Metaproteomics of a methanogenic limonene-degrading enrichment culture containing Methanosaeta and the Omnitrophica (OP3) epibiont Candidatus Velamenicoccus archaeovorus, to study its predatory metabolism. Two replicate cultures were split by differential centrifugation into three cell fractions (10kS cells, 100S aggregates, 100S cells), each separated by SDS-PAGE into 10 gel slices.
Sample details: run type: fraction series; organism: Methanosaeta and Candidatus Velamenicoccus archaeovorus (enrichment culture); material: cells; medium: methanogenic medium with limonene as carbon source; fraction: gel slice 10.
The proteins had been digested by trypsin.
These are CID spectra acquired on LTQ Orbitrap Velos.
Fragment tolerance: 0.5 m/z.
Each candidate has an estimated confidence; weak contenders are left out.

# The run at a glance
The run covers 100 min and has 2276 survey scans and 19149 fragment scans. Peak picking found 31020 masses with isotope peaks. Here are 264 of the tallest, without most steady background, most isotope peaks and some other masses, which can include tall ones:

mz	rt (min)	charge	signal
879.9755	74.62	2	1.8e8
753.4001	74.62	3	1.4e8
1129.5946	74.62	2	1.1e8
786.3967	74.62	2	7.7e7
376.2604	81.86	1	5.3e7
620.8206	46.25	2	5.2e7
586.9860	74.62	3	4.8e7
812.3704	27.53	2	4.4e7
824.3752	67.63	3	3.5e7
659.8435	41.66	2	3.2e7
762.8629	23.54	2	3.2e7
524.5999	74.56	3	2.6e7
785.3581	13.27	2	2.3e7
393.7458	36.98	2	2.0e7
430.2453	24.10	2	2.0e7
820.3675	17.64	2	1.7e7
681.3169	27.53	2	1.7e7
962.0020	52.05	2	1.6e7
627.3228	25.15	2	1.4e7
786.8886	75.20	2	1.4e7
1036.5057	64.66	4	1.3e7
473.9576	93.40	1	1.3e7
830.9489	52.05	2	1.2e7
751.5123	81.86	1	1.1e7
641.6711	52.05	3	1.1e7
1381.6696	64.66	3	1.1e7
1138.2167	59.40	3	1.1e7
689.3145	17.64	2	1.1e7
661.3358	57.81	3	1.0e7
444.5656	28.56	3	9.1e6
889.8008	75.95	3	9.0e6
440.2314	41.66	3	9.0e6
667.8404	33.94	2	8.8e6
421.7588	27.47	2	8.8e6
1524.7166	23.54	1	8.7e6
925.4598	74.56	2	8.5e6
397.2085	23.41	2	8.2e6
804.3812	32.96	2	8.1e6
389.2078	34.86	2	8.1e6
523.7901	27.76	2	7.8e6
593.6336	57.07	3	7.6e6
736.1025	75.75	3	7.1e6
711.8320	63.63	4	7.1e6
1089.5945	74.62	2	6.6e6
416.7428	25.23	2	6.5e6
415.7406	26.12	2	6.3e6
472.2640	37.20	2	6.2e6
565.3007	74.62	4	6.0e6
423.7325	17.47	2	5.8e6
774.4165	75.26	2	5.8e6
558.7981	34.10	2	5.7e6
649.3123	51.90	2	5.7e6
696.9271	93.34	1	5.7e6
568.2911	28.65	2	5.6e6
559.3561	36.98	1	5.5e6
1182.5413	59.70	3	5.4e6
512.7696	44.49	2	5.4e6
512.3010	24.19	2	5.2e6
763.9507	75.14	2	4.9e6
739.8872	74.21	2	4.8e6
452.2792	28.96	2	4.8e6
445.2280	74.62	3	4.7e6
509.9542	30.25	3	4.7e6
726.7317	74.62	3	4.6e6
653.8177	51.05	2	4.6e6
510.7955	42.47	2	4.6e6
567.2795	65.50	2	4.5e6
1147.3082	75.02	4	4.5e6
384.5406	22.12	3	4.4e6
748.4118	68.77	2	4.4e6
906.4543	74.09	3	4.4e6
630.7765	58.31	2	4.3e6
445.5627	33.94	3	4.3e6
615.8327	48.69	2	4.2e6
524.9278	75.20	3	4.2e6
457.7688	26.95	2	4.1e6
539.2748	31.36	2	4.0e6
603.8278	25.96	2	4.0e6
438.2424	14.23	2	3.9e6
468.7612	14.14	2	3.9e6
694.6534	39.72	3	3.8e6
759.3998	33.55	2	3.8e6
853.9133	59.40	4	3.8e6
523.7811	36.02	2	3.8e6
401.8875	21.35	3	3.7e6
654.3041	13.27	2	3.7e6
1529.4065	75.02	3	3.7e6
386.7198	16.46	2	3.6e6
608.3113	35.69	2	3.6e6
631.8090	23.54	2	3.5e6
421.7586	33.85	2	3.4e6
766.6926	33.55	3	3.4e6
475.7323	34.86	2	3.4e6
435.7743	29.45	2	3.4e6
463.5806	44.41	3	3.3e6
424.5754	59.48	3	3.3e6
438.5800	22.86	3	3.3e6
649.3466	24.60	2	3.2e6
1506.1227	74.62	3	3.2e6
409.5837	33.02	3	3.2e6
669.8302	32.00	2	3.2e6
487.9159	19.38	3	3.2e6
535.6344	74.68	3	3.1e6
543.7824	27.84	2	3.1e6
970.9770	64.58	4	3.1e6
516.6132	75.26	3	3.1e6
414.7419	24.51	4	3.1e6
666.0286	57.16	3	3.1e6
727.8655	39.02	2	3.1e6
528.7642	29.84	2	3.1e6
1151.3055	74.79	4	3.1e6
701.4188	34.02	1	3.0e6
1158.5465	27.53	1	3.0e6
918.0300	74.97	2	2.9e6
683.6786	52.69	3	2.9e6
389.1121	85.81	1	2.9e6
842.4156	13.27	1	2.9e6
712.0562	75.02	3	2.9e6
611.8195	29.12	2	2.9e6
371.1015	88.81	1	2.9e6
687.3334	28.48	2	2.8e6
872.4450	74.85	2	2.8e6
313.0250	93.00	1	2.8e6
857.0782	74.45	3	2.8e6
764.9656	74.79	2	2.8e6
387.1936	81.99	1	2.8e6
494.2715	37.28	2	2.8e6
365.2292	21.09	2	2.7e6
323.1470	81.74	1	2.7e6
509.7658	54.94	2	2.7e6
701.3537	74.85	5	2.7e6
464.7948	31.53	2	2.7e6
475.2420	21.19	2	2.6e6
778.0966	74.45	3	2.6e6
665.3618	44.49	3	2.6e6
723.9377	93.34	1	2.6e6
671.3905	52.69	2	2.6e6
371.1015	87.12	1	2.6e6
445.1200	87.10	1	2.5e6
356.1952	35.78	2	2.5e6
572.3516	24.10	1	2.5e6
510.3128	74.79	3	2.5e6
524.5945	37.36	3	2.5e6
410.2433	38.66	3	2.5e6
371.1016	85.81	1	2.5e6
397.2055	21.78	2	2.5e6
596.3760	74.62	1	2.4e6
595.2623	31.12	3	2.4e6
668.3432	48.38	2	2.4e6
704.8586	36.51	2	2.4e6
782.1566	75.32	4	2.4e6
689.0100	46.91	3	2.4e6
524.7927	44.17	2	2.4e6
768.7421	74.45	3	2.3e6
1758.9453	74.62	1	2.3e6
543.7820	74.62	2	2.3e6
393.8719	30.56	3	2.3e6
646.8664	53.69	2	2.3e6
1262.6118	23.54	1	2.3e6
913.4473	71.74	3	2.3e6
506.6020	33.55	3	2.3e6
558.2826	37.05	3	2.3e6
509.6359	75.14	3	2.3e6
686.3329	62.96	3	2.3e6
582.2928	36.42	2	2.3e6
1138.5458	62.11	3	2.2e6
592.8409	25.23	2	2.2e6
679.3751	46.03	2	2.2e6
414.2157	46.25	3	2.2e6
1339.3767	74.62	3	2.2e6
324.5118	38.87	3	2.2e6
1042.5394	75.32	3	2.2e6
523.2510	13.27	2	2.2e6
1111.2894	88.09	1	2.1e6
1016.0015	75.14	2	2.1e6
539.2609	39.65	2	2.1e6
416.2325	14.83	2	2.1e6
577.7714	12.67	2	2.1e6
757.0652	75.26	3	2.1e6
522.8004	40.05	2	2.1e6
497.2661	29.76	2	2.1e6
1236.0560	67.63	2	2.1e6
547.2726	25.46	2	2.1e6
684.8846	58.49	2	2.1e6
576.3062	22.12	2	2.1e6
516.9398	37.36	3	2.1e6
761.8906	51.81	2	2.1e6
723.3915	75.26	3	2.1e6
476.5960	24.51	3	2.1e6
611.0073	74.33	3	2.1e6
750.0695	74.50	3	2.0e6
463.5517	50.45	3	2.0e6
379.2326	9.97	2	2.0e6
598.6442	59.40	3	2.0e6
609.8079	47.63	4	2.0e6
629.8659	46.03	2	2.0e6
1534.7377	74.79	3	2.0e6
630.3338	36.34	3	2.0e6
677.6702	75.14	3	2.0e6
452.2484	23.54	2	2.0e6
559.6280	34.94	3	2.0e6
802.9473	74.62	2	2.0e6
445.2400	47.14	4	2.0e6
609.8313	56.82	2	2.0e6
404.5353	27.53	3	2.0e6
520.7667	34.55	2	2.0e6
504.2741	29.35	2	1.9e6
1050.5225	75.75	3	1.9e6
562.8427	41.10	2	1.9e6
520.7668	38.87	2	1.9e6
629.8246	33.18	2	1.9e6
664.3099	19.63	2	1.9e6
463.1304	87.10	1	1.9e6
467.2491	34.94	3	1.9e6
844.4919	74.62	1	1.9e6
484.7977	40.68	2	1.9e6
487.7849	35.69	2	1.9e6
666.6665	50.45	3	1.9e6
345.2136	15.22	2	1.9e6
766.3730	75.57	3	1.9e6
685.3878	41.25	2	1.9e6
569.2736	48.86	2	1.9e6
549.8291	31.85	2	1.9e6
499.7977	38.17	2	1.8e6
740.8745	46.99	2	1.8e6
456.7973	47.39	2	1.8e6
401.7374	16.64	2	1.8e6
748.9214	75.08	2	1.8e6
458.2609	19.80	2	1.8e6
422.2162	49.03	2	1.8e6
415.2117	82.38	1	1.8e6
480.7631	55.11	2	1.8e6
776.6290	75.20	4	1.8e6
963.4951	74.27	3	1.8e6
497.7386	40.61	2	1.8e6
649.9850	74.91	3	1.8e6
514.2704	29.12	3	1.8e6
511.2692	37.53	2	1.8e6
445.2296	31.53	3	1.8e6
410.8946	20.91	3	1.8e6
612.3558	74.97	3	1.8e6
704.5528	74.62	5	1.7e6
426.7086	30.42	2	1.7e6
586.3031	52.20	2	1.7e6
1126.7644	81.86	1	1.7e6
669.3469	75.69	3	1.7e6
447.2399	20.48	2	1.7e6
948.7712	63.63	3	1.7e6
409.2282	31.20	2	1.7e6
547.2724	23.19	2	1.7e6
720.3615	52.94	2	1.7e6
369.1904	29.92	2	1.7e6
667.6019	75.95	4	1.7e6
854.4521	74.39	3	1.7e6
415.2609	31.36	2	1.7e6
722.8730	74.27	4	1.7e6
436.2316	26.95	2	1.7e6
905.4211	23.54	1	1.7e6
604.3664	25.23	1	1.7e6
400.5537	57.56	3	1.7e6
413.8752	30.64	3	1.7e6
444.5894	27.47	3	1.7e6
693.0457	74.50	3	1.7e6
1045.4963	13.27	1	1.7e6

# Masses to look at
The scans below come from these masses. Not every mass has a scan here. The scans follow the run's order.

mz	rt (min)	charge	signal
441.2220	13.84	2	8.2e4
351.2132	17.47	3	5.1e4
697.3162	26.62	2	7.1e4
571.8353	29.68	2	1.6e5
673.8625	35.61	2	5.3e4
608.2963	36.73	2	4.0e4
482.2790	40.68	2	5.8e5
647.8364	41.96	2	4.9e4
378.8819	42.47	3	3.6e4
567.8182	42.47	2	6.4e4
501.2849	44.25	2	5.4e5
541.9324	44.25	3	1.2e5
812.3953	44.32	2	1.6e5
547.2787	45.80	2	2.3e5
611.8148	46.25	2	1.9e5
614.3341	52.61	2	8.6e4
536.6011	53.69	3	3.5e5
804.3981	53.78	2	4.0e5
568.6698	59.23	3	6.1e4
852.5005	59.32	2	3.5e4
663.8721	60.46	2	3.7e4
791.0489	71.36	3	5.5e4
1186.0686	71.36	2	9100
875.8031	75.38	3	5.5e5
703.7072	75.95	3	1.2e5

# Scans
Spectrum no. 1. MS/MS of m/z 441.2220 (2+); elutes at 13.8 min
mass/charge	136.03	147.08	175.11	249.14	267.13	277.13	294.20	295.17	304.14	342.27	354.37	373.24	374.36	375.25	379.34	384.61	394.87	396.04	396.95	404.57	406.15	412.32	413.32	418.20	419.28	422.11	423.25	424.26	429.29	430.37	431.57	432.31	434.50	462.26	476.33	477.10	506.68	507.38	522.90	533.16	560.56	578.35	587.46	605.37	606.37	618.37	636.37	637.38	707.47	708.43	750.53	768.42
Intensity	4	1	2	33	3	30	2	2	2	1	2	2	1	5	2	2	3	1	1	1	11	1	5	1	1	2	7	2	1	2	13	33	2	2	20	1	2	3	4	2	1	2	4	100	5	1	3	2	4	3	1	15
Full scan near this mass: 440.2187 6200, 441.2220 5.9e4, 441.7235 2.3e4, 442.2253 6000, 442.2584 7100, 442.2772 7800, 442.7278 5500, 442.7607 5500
Candidate: IYETAER
Est. probability: 99%
Competing matches: none found
Annotation: 605.37 [y5], 432.31 [prec-H2O++], 249.14 [a2], 277.13 [b2], 476.33 [y4], 768.42 [y6], 406.15 [b3], 606.37 [y5 iso1], 375.25 [y3], 707.47 [b6], 587.46 [y5-H2O], 136.03 [Y immonium], 507.38 [b4]

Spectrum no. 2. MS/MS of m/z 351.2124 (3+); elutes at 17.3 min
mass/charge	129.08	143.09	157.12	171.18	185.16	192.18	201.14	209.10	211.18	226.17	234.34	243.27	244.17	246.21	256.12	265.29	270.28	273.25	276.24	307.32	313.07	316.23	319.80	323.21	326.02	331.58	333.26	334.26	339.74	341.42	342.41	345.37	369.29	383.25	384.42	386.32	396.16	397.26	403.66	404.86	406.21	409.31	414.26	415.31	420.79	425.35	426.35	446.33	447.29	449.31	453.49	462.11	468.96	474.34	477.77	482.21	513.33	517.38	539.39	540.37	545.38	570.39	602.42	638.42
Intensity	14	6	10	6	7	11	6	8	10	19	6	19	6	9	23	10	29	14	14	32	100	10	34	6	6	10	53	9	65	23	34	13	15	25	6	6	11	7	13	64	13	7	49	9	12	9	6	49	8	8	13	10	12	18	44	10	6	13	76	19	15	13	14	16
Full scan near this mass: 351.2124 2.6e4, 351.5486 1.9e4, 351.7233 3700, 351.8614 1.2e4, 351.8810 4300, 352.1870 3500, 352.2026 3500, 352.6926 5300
Candidate: DKGIVGVHVK
Est. probability: 99%
Competing matches: none found
Annotation: 313.07 [y9+++], 539.39 [y5], 404.86 [y8++], 414.26 [b4], 319.80 [y6++], 270.28 [y5++ or y8+++], 383.25 [y3], 540.37 [y5 iso1], 226.17 [b2-H2O], 638.42 [y6], 273.25 [a3], 129.08 [y1-H2O], 403.66 [b8++], 453.49 [b9++], 570.39 [b6], 345.37 [prec-H2O+++], 468.96 [y9++], 482.21 [y4], 246.21 [y2], 415.31 [b4 iso1], 513.33 [b5], 384.42 [y3 iso1]

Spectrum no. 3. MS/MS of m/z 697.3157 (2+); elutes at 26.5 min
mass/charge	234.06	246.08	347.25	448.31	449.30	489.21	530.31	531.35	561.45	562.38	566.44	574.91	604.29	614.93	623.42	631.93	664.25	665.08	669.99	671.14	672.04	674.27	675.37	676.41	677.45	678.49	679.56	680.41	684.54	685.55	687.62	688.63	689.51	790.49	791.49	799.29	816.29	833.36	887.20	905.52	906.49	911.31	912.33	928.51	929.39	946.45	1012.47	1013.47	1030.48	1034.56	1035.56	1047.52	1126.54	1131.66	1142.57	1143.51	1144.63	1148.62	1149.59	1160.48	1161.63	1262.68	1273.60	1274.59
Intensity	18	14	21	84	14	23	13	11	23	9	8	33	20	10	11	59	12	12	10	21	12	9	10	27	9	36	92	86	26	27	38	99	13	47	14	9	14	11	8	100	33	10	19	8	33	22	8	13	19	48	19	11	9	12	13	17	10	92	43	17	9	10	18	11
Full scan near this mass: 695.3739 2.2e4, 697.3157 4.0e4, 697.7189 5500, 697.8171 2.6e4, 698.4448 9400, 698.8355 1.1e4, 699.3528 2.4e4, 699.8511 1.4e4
Candidate: MNNEDNDITLSK
Est. probability: 99%
Competing matches: none found
Annotation: 905.52 [y8], 688.63 [prec-H2O++], 1148.62 [y10], 448.31 [y4], 631.93 [y11++], 1034.56 [y9], 790.49 [y7], 1149.59 [y10 iso1], 929.39 [b8-NH3], 574.91 [y10++], 906.49 [y8 iso1], 676.41 [y6], 561.45 [y5], 489.21 [b4], 946.45 [b8], 347.25 [y3], 604.29 [b5], 1030.48 [b9-NH3], 1035.56 [y9 iso1], 234.06 [y2], 1160.48 [b10], 1143.51 [b10-NH3], 791.49 [y7 iso1], 449.30 [y4 iso1], 816.29 [b7-NH3], 246.08 [b2], 1142.57 [b10-H2O], 833.36 [b7], 1047.52 [b9], 1262.68 [y11], 1144.63 [b10-NH3 iso1], 1161.63 [b10 iso1], 562.38 [y5 iso1], 677.45 [y6 iso1]

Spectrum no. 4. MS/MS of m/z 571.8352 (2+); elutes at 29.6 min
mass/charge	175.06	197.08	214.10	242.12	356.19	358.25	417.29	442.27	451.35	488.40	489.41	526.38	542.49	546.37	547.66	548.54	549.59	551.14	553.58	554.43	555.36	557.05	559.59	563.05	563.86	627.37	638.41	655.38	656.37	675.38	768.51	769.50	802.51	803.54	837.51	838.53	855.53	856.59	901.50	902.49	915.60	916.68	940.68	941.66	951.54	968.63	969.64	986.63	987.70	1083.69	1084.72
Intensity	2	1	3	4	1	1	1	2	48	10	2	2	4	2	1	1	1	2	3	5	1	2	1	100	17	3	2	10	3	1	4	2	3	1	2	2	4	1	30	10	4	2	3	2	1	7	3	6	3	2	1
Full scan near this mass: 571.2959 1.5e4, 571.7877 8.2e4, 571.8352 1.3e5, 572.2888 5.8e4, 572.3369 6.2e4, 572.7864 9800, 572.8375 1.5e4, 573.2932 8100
Candidate: unknown

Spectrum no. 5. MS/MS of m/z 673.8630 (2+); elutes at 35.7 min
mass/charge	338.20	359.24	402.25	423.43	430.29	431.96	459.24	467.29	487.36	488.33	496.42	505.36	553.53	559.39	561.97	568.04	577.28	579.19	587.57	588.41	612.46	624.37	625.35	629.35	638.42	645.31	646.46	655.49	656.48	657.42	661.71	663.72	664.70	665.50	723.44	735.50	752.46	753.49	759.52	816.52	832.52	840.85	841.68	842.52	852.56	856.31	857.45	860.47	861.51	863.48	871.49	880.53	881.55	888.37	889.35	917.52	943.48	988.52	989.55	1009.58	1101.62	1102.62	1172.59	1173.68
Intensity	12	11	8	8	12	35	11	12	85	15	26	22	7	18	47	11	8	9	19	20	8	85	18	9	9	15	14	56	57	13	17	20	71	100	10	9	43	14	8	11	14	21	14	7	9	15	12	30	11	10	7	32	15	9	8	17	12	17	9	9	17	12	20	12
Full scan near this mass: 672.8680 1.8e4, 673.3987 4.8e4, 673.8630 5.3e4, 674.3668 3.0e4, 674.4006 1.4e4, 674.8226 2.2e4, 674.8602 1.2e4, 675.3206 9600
Candidate: [Gln->pyro-Glu]-QILEQQHGALAR
Est. probability: 99%
Competing matches: none found
Annotation: 487.36 [y5], 624.37 [y6], 664.70 [prec-H2O++], 561.97 [y10++], 752.46 [y7], 880.53 [y8], 860.47 [b7], 505.36 [y9++], 1172.59 [b11], 625.35 [y6 iso1], 1101.62 [b10], 988.52 [b9], 917.52 [b8], 881.55 [y8 iso1], 488.33 [y5 iso1], 753.49 [y7 iso1], 832.52 [a7], 430.29 [y4], 1102.62 [b10 iso1], 1173.68 [b11 iso1], 338.20 [b3], 467.29 [b4], 359.24 [y3], 861.51 [b7 iso1], 723.44 [b6], 863.48 [y8-NH3], 1009.58 [y9], 989.55 [b9 iso1], 577.28 [b5-H2O]

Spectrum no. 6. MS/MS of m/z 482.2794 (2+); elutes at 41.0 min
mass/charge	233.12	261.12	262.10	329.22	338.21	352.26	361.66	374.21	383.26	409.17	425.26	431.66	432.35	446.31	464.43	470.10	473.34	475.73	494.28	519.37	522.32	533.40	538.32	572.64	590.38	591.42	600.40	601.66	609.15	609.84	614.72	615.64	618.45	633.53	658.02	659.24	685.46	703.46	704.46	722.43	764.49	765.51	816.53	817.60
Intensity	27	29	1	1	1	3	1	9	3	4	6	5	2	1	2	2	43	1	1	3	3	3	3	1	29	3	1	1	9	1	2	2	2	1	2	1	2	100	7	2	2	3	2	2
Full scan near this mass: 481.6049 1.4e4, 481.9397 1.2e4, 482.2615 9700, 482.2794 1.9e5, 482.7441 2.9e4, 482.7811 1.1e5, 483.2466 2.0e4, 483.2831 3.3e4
Candidate: FLLGSVAEK
Est. probability: 99%
Competing matches: none found
Annotation: 703.46 [y7], 473.34 [prec-H2O++], 261.12 [b2], 590.38 [y6], 233.12 [a2], 374.21 [b3], 704.46 [y7 iso1], 591.42 [y6 iso1], 352.26 [y7++], 533.40 [y5], 816.53 [y8]

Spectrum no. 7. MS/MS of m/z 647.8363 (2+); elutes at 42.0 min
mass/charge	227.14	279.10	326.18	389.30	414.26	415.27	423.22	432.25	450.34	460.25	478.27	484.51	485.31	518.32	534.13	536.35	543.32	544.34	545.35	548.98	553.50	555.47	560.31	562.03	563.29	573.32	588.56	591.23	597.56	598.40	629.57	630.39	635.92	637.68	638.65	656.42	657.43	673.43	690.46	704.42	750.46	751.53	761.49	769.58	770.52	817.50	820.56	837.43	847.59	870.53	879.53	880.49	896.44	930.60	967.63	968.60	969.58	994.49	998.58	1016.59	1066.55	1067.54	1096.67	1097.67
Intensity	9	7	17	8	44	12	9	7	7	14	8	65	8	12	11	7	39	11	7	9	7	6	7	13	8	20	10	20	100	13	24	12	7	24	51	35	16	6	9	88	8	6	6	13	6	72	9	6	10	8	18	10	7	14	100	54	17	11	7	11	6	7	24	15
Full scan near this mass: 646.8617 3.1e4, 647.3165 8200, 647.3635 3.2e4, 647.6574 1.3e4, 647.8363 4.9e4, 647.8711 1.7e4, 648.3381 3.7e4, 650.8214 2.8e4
Candidate: YGGSILGEETIR
Est. probability: 90%
Competing matches: none found
Annotation: 704.42 [y6], 817.50 [y7], 638.65 [prec-H2O++], 591.23 [b6], 573.32 [b6-H2O], 930.60 [y8], 460.25 [b5-H2O], 518.32 [y4], 478.27 [b5], 389.30 [y3], 450.34 [a5]

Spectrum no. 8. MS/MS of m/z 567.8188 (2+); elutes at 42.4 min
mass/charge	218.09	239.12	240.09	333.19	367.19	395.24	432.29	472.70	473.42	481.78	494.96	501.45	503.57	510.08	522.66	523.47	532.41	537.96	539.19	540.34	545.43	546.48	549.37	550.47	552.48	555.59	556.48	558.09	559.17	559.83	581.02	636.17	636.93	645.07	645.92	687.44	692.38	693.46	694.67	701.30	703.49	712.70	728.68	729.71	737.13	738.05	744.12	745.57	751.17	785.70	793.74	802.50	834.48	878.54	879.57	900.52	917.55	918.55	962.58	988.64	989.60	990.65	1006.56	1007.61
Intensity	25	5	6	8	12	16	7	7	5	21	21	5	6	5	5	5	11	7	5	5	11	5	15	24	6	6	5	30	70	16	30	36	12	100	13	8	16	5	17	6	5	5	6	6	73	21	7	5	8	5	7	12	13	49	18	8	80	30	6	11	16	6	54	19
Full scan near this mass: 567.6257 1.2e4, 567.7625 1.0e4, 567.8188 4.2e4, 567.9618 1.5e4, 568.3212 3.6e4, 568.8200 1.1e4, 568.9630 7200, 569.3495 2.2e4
Candidate: KQWFLVDAK
Est. probability: 99%
Competing matches: none found
Annotation: 917.55 [b7], 559.17 [prec-H2O++], 1006.56 [y8], 878.54 [y7], 918.55 [b7 iso1], 218.09 [y2], 494.96 [b8++ or y8-H2O++], 1007.61 [y8 iso1], 879.57 [y7 iso1], 989.60 [y8-NH3], 692.38 [y6], 802.50 [b6], 545.43 [y5], 988.64 [b8], 900.52 [b7-NH3], 333.19 [y3], 432.29 [y4], 990.65 [y8-NH3 iso1], 240.09 [b2-NH3], 693.46 [y6 iso1], 703.49 [b5], 546.48 [y5 iso1], 239.12 [b2-H2O]

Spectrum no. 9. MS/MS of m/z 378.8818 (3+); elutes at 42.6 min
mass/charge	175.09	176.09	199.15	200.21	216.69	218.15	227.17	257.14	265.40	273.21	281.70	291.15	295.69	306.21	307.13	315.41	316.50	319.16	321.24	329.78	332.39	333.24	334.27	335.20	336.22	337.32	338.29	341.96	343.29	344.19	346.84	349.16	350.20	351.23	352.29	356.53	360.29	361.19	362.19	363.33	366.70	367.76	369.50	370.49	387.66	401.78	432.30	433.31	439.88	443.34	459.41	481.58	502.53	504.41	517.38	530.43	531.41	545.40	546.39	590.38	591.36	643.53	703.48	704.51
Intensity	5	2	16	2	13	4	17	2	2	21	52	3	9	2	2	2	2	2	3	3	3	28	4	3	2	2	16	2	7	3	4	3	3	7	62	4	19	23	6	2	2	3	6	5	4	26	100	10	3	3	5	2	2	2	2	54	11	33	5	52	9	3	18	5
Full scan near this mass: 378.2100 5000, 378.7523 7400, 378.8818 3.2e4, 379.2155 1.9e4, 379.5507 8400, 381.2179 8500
Same neutral mass as scan 8, in a different charge state and at about the same time. Shared peaks include that scan's b5, y2, y3, y4 and y5.
Candidate: KQWFLVDAK
Est. probability: 99%
Competing matches: none found
Annotation: 432.30 [y4], 352.29 [b5++], 590.38 [b4], 545.40 [y5], 333.24 [y3], 401.78 [b6++], 273.21 [y5++], 703.48 [b5], 216.69 [y4++], 433.31 [y4 iso1], 295.69 [b4++], 591.36 [b4 iso1], 546.39 [y5 iso1], 459.41 [b7++], 704.51 [b5 iso1], 218.15 [y2], 346.84 [y6++], 439.88 [y7++], 443.34 [b3]

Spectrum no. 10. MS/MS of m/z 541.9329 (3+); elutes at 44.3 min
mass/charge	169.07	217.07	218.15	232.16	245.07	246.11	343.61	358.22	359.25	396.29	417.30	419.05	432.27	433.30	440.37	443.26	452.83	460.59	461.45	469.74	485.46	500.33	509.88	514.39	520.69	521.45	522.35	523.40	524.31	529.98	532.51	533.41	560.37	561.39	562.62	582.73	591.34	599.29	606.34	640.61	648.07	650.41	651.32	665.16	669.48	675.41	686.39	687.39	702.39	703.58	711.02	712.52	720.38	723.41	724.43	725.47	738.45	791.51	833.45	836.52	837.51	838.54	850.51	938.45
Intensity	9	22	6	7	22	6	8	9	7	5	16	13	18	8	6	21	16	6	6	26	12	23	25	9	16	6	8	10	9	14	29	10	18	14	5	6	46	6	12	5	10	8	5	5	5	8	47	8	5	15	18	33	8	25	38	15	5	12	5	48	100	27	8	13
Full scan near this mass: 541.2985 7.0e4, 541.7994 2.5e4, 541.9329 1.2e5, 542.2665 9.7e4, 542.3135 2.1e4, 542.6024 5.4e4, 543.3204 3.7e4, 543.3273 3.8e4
Candidate: VTEIYNAM[Oxidation]WGPAAGK
Est. probability: 99%
Competing matches: none found
Annotation: 686.39 [y7], 591.34 [y11++ or b10++], 712.52 [y13++], 469.74 [b8++], 509.88 [y10++], 500.33 [y6], 443.26 [y5 or b4], 711.02 [b13++], 452.83 [y9++], 417.30 [y8++], 938.45 [b8], 606.34 [b5], 791.51 [b7], 648.07 [y12++], 675.41 [b12++], 343.61 [y7++], 687.39 [y7 iso1], 720.38 [b6], 396.29 [b7++], 833.45 [y8]

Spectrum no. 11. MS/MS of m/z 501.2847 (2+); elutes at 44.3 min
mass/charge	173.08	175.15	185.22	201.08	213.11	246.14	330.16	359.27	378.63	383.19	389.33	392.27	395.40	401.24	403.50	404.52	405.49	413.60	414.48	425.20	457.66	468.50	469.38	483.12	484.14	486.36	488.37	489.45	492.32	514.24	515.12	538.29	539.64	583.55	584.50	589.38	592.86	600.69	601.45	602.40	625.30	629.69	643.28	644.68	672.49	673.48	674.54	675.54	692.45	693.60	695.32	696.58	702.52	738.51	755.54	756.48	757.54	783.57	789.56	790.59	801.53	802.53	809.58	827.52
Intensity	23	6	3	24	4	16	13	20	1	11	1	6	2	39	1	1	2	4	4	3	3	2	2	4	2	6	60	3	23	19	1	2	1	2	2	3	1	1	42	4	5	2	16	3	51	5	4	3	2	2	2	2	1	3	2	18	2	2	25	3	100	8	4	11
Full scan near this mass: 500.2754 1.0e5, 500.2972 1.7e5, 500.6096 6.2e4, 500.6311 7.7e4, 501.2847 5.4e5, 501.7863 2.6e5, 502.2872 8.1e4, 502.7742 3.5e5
Candidate: SLEALELAR
Est. probability: 99%
Competing matches: none found
Annotation: 801.53 [y7], 488.37 [y4], 672.49 [y6], 601.45 [y5], 401.24 [b4], 201.08 [b2], 492.32 [prec-H2O++], 173.08 [a2], 359.27 [y3], 514.24 [b5], 756.48 [b7], 246.14 [y2], 643.28 [b6], 330.16 [b3], 827.52 [b8], 383.19 [b4-H2O], 802.53 [y7 iso1], 486.36 [a5], 175.15 [y1], 625.30 [b6-H2O], 673.48 [y6 iso1], 809.58 [b8-H2O], 602.40 [y5 iso1], 738.51 [b7-H2O], 489.45 [y4 iso1], 757.54 [b7 iso1], 515.12 [b5 iso1]

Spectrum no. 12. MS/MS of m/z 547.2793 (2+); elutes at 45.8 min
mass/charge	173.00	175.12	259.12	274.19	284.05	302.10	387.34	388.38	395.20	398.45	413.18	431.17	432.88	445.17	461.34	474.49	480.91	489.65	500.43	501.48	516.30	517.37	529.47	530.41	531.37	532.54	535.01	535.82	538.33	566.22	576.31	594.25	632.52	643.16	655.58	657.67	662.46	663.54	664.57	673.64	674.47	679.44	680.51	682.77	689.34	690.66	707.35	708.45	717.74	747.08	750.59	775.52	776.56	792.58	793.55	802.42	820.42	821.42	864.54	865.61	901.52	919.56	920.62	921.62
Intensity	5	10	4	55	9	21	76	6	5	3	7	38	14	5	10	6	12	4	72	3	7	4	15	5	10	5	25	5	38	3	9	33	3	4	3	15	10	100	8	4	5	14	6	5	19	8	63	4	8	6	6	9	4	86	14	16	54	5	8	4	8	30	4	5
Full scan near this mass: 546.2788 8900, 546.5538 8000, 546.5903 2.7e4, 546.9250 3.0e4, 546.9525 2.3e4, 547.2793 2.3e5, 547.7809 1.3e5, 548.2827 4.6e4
Candidate: DGEEYLIVR
Est. probability: 99%
Competing matches: none found
Annotation: 663.54 [y5], 792.58 [y6], 387.34 [y3], 500.43 [y4], 707.35 [b6], 274.19 [y2 or a3], 820.42 [b7], 431.17 [b4], 538.33 [prec-H2O++], 594.25 [b5], 919.56 [b8], 302.10 [b3], 689.34 [b6-H2O], 802.42 [b7-H2O], 793.55 [y6 iso1], 480.91 [y8-H2O++], 461.34 [y7++], 175.12 [y1], 775.52 [y6-NH3], 284.05 [b3-H2O], 576.31 [b5-H2O], 664.57 [y5 iso1], 901.52 [b8-H2O], 413.18 [b4-H2O], 388.38 [y3 iso1], 921.62 [y7], 173.00 [b2], 821.42 [b7 iso1], 708.45 [b6 iso1], 776.56 [y6-NH3 iso1], 920.62 [b8 iso1], 566.22 [a5], 501.48 [y4 iso1]

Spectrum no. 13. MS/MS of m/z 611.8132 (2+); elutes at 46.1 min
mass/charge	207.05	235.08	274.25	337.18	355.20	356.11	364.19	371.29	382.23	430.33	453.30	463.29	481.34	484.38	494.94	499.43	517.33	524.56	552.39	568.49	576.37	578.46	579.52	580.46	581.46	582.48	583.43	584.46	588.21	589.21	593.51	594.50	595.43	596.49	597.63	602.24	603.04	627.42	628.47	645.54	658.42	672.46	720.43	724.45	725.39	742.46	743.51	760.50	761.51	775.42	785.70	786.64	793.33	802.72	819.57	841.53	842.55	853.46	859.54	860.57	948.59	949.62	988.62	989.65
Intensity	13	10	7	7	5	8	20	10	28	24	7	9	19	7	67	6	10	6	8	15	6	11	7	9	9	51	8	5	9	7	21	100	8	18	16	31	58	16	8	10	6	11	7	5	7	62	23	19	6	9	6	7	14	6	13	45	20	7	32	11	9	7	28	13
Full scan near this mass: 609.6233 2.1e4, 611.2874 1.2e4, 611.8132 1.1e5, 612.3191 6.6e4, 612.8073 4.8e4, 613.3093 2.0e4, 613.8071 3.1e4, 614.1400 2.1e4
Candidate: no reliable match

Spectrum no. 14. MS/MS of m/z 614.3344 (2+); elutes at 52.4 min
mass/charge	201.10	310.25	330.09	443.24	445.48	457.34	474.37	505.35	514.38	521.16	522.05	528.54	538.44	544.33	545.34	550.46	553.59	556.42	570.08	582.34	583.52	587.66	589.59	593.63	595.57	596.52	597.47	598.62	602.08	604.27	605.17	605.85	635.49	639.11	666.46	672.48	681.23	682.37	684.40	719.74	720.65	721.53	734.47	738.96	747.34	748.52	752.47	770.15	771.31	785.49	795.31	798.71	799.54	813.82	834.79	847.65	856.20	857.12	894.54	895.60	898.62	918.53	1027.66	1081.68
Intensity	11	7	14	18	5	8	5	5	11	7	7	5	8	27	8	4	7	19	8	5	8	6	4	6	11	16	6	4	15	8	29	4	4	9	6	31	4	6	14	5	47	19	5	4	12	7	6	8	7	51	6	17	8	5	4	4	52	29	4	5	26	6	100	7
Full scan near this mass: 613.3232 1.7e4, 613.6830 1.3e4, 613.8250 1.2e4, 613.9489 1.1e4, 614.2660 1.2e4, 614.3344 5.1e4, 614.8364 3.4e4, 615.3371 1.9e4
Candidate: TVEIIQSFYK
Est. probability: 99%
Competing matches: none found
Annotation: 1027.66 [y8], 785.49 [y6], 672.48 [y5], 605.17 [prec-H2O++], 544.33 [y4], 898.62 [y7], 556.42 [b5], 443.24 [b4], 330.09 [b3], 684.40 [b6], 201.10 [b2], 514.38 [y8++], 457.34 [y3], 538.44 [b5-H2O], 545.34 [y4 iso1], 310.25 [y2], 1081.68 [b9], 666.46 [b6-H2O], 918.53 [b8]

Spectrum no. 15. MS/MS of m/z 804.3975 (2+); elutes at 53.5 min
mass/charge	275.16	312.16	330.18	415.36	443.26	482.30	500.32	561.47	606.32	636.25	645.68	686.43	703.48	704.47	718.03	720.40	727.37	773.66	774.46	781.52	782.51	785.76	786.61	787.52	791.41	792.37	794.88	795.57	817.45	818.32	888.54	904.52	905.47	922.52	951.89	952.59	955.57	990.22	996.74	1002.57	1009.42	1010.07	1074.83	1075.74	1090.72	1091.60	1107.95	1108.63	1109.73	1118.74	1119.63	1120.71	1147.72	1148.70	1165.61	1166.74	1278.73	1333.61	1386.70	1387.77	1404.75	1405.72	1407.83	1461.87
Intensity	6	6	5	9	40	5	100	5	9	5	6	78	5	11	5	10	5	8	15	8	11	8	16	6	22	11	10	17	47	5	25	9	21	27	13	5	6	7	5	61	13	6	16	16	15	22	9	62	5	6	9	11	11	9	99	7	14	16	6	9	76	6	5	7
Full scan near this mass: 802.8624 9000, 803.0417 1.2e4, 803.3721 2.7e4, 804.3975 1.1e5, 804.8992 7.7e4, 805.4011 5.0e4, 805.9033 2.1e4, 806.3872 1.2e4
Compared with scan 10, the neutral mass is about 16.00 Da lighter. The peaks in common include scan 10's b5, b6, b7, y6 and y7. Moved by the same mass, divided by the ion's charge: that scan's b8 to 922.52, y8 to 817.45, y13++ to 704.47.
Candidate: VTEIYNAMWGPAAGK
Est. probability: 99%
Competing matches: none found
Annotation: 500.32 [y6], 1165.61 [y11], 686.43 [y7], 1404.75 [b13], 1108.63 [b9], 1002.57 [y10], 817.45 [y8], 443.26 [y5 or b4], 922.52 [b8], 888.54 [y9], 791.41 [b7], 1091.60 [b9-NH3], 905.47 [b8-NH3], 795.57 [prec-H2O++], 1333.61 [b12], 774.46 [b7-NH3], 1278.73 [y12], 792.37 [b7 iso1], 704.47 [y13++], 720.40 [b6], 904.52 [b8-H2O], 415.36 [a4], 606.32 [b5], 1387.77 [b13-NH3], 1461.87 [b14], 1166.74 [y11 iso1], 1405.72 [b13 iso1], 1386.70 [b13-H2O], 312.16 [b3-H2O], 275.16 [y3], 703.48 [b6-NH3], 330.18 [b3], 482.30 [y6-H2O], 1407.83 [y13], 818.32 [y8 iso1], 1109.73 [b9 iso1]

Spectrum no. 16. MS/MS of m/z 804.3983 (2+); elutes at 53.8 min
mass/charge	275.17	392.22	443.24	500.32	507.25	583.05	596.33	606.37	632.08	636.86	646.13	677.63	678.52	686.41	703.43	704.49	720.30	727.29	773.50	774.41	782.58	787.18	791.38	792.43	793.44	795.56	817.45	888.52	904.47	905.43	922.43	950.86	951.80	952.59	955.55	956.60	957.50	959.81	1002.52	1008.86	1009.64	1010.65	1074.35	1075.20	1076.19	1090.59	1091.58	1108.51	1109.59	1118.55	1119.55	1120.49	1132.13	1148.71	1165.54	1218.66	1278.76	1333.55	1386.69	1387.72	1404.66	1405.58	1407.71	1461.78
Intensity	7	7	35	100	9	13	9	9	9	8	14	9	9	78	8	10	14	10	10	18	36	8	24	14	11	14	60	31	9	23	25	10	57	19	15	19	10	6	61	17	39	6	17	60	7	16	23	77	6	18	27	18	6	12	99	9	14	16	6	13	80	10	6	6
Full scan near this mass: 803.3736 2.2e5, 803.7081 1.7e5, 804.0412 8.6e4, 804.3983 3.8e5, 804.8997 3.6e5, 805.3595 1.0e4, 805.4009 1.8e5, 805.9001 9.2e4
Same precursor as scan 15 and at about the same time. Recurring here: that scan's y7, y8, y9, y10, y11, y12, y13 and y13++.
Candidate: VTEIYNAMWGPAAGK
Est. probability: 99%
Competing matches: none found
Annotation: 500.32 [y6], 1165.54 [y11], 1404.66 [b13], 686.41 [y7], 1108.51 [b9], 1002.52 [y10], 817.45 [y8], 443.24 [y5 or b4], 888.52 [y9], 922.43 [b8], 791.38 [b7], 1091.58 [b9-NH3], 905.43 [b8-NH3], 774.41 [b7-NH3], 1090.59 [b9-H2O], 1333.55 [b12], 795.56 [prec-H2O++], 792.43 [b7 iso1], 1278.76 [y12], 720.30 [b6], 1387.72 [b13-NH3], 1405.58 [b13 iso1], 704.49 [y13++], 606.37 [b5], 904.47 [b8-H2O], 703.43 [b6-NH3], 275.17 [y3], 1461.78 [b14], 1407.71 [y13], 1386.69 [b13-H2O], 1109.59 [b9 iso1]

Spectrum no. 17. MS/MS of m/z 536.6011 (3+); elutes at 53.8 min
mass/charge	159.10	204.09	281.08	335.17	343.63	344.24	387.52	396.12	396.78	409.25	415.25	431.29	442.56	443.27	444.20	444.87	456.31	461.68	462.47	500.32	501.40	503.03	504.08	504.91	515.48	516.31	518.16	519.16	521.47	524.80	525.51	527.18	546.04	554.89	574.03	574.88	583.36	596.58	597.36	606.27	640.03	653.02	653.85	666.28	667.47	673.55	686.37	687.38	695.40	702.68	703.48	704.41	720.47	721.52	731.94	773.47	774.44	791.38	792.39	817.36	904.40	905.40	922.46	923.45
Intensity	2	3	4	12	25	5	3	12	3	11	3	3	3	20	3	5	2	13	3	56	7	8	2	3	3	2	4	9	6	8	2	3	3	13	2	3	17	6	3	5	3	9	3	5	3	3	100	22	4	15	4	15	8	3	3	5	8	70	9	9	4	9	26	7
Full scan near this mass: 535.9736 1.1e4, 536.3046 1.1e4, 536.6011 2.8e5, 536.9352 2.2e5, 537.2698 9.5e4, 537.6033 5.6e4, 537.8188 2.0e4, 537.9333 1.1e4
Same neutral mass as scan 16, in a different charge state and at about the same time. Shared peaks include scan 16's b5, b6, b7, b8, y6, y7, y8 and y13++.
Candidate: VTEIYNAMWGPAAGK
Est. probability: 99%
Competing matches: none found
Annotation: 686.37 [y7], 791.38 [b7], 500.32 [y6], 922.46 [b8], 343.63 [y7++], 687.38 [y7 iso1], 443.27 [y5 or b4], 583.36 [y11++ or b10++], 702.68 [b13++], 704.41 [y13++], 461.68 [b8++], 554.89 [b9++], 396.12 [b7++], 409.25 [y8++], 817.36 [y8], 905.40 [b8-NH3], 792.39 [b7 iso1], 720.47 [b6], 501.40 [y6 iso1], 923.45 [b8 iso1], 606.27 [b5], 444.87 [y9++], 904.40 [b8-H2O], 640.03 [y12++], 204.09 [y2], 721.52 [b6 iso1], 159.10 [W immonium]

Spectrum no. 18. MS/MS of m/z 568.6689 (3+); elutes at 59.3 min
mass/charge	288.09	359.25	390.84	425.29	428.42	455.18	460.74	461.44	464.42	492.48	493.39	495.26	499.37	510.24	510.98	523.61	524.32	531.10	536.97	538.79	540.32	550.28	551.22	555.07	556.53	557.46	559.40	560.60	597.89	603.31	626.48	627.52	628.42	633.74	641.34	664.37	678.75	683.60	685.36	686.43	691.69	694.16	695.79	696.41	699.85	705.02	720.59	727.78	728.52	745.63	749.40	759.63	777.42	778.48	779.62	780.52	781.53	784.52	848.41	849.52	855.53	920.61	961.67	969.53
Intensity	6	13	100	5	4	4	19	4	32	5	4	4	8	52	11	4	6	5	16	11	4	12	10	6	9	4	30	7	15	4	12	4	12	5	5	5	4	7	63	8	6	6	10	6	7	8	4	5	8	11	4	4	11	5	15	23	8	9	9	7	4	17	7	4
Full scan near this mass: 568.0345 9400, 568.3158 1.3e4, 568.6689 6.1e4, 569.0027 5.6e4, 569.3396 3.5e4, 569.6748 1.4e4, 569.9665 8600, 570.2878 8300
Candidate: ITVPVPIEAVGEPVGVK
Est. probability: 99%
Competing matches: none found
Annotation: 685.36 [y7], 510.24 [b10++ or b5], 460.74 [b9++], 920.61 [b9], 779.62 [b16++], 597.89 [y12++], 628.42 [y6], 538.79 [b11++], 745.63 [y15++], 695.79 [y14++], 784.52 [y8], 686.43 [y7 iso1], 499.37 [y5], 425.29 [b8++], 855.53 [y9], 428.42 [y9++], 720.59 [b7]

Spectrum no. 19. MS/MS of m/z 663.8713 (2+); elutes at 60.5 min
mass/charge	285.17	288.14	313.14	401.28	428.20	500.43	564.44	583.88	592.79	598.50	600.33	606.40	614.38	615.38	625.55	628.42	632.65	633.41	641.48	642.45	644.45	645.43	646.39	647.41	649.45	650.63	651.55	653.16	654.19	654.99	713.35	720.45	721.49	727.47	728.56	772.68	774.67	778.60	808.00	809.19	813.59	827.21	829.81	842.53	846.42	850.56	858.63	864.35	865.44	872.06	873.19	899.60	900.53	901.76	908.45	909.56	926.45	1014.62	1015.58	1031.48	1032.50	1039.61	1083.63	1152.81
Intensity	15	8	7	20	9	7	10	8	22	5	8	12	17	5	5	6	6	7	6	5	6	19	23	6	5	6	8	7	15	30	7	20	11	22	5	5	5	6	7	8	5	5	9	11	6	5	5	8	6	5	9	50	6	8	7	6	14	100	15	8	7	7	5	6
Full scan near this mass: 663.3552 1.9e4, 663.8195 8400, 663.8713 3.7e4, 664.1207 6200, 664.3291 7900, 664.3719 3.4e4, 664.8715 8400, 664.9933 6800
Candidate: AAGIDGDLNVLLR
Est. probability: 99%
Competing matches: none found
Annotation: 1014.62 [y9], 899.60 [y8], 654.99 [prec-H2O++], 727.47 [y6], 592.79 [y11++], 401.28 [y3], 614.38 [y5], 1015.58 [y9 iso1], 285.17 [a4], 926.45 [b10], 842.53 [y7], 564.44 [y10++], 428.20 [b5], 288.14 [y2], 583.88 [y11-H2O++], 600.33 [b7], 908.45 [b10-H2O], 1039.61 [b11], 500.43 [y4], 313.14 [b4], 713.35 [b8], 628.42 [y12++], 900.53 [y8 iso1], 615.38 [y5 iso1], 728.56 [y6 iso1]

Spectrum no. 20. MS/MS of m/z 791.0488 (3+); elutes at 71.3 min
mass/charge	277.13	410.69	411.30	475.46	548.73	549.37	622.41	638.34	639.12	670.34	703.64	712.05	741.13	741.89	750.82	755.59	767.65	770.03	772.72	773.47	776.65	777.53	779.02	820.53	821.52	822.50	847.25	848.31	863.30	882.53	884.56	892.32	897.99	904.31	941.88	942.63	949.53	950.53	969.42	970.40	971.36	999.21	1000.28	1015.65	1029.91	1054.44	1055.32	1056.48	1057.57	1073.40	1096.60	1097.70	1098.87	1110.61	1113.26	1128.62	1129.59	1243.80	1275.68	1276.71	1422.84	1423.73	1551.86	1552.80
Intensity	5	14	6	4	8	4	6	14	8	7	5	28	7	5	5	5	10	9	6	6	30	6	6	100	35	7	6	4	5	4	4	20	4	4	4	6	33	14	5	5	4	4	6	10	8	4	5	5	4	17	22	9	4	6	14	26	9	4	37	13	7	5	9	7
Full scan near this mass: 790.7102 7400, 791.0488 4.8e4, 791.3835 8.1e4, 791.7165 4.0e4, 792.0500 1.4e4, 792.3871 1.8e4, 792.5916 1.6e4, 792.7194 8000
Candidate: LISPDGSESELFFEPYQDGLK
Est. probability: 99%
Competing matches: none found
Annotation: 820.53 [y7], 1275.68 [b12], 821.52 [y7 iso1], 949.53 [y8], 776.65 [b14++], 712.05 [b13++], 1128.62 [b11], 1096.60 [y9], 1073.40 [y19++], 410.69 [y7++], 1113.26 [b20++], 638.34 [b12++], 950.53 [y8 iso1], 1276.71 [b12 iso1], 767.65 [b14-H2O++], 1015.65 [b10], 1551.86 [b14], 1097.70 [y9 iso1], 1552.80 [b14 iso1], 670.34 [b7], 1422.84 [b13], 411.30 [b4], 1110.61 [b11-H2O], 622.41 [y10++], 1056.48 [b19++], 1423.73 [b13 iso1], 475.46 [y8++], 1243.80 [y10]

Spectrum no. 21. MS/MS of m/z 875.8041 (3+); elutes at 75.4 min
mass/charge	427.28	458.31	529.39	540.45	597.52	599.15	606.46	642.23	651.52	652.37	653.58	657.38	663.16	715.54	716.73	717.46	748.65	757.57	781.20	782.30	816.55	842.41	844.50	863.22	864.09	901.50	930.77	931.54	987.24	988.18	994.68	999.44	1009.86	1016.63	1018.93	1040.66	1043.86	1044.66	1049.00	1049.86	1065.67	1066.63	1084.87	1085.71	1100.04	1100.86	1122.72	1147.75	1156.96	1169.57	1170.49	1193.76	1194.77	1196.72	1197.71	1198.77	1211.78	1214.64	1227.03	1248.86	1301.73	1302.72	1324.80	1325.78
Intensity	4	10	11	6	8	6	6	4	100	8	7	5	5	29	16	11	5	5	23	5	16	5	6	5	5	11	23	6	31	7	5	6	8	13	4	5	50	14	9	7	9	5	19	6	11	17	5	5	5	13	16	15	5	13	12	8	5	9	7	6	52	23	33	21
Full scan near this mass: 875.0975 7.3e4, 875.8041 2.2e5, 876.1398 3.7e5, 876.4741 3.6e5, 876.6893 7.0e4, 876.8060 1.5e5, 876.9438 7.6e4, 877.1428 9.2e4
Candidate: KTPDLIILDIAMPGMDGSEVAGILR
Est. probability: 99%
Competing matches: none found
Annotation: 651.52 [y13++], 1301.73 [y13], 1324.80 [b12], 1302.72 [y13 iso1], 1325.78 [b12 iso1], 1084.87 [b21++], 1193.76 [b11], 1169.57 [b23++], 1016.63 [y10], 529.39 [y5], 901.50 [y9], 458.31 [y4], 1049.00 [b20++], 597.52 [b11++], 844.50 [y8], 1194.77 [b11 iso1], 863.22 [b16++], 663.16 [b12++], 1122.72 [b10], 1147.75 [y11], 757.57 [y7]

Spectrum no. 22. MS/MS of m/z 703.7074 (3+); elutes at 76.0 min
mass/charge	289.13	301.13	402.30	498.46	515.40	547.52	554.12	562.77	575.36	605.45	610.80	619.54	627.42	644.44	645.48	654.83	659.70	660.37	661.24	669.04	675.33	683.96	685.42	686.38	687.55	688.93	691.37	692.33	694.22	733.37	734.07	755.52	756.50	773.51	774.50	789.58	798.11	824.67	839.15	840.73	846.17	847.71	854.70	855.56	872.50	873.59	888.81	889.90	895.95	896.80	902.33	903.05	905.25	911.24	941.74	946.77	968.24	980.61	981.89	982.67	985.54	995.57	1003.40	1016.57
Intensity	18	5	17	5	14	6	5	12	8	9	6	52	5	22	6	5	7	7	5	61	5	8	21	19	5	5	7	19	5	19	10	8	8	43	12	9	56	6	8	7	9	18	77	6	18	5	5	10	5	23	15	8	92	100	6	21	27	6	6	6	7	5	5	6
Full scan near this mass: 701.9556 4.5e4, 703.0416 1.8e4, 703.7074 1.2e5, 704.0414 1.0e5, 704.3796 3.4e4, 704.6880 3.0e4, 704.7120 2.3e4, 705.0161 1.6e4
Candidate: NWDGGRPVIELVEEILNR
Est. probability: 99%
Competing matches: none found
Annotation: 911.24 [b16++], 905.25 [y16++], 854.70 [b15++], 669.04 [b12++], 798.11 [b14++], 619.54 [b11++], 773.51 [y6], 968.24 [b17++], 644.44 [y5], 733.37 [b13++], 289.13 [y2], 847.71 [y15++], 872.50 [y7], 402.30 [y3], 515.40 [y4], 562.77 [b10++], 774.50 [y6 iso1], 605.45 [y10-H2O++], 756.50 [y6-NH3], 985.54 [y8], 645.48 [y5 iso1], 301.13 [b2], 873.59 [y7 iso1], 627.42 [y5-NH3], 995.57 [b9]

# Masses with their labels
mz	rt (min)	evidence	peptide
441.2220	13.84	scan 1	IYETAER
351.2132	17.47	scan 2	DKGIVGVHVK
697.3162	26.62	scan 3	MNNEDNDITLSK
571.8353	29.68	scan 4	unlabelled
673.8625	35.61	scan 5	[Gln->pyro-Glu]-QILEQQHGALAR
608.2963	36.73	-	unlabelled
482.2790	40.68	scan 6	FLLGSVAEK
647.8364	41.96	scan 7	YGGSILGEETIR
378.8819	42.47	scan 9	KQWFLVDAK
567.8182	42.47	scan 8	KQWFLVDAK
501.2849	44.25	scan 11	SLEALELAR
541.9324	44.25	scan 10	VTEIYNAM[Oxidation]WGPAAGK
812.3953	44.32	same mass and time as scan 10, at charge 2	VTEIYNAM[Oxidation]WGPAAGK
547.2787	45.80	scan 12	DGEEYLIVR
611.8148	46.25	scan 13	unlabelled
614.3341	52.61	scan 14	TVEIIQSFYK
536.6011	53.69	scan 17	VTEIYNAMWGPAAGK
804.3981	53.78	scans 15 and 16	VTEIYNAMWGPAAGK
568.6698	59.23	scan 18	ITVPVPIEAVGEPVGVK
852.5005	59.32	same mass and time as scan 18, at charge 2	ITVPVPIEAVGEPVGVK
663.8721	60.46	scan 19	AAGIDGDLNVLLR
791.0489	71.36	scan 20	LISPDGSESELFFEPYQDGLK
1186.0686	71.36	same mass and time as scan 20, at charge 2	LISPDGSESELFFEPYQDGLK
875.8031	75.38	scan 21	KTPDLIILDIAMPGMDGSEVAGILR
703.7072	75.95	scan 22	NWDGGRPVIELVEEILNR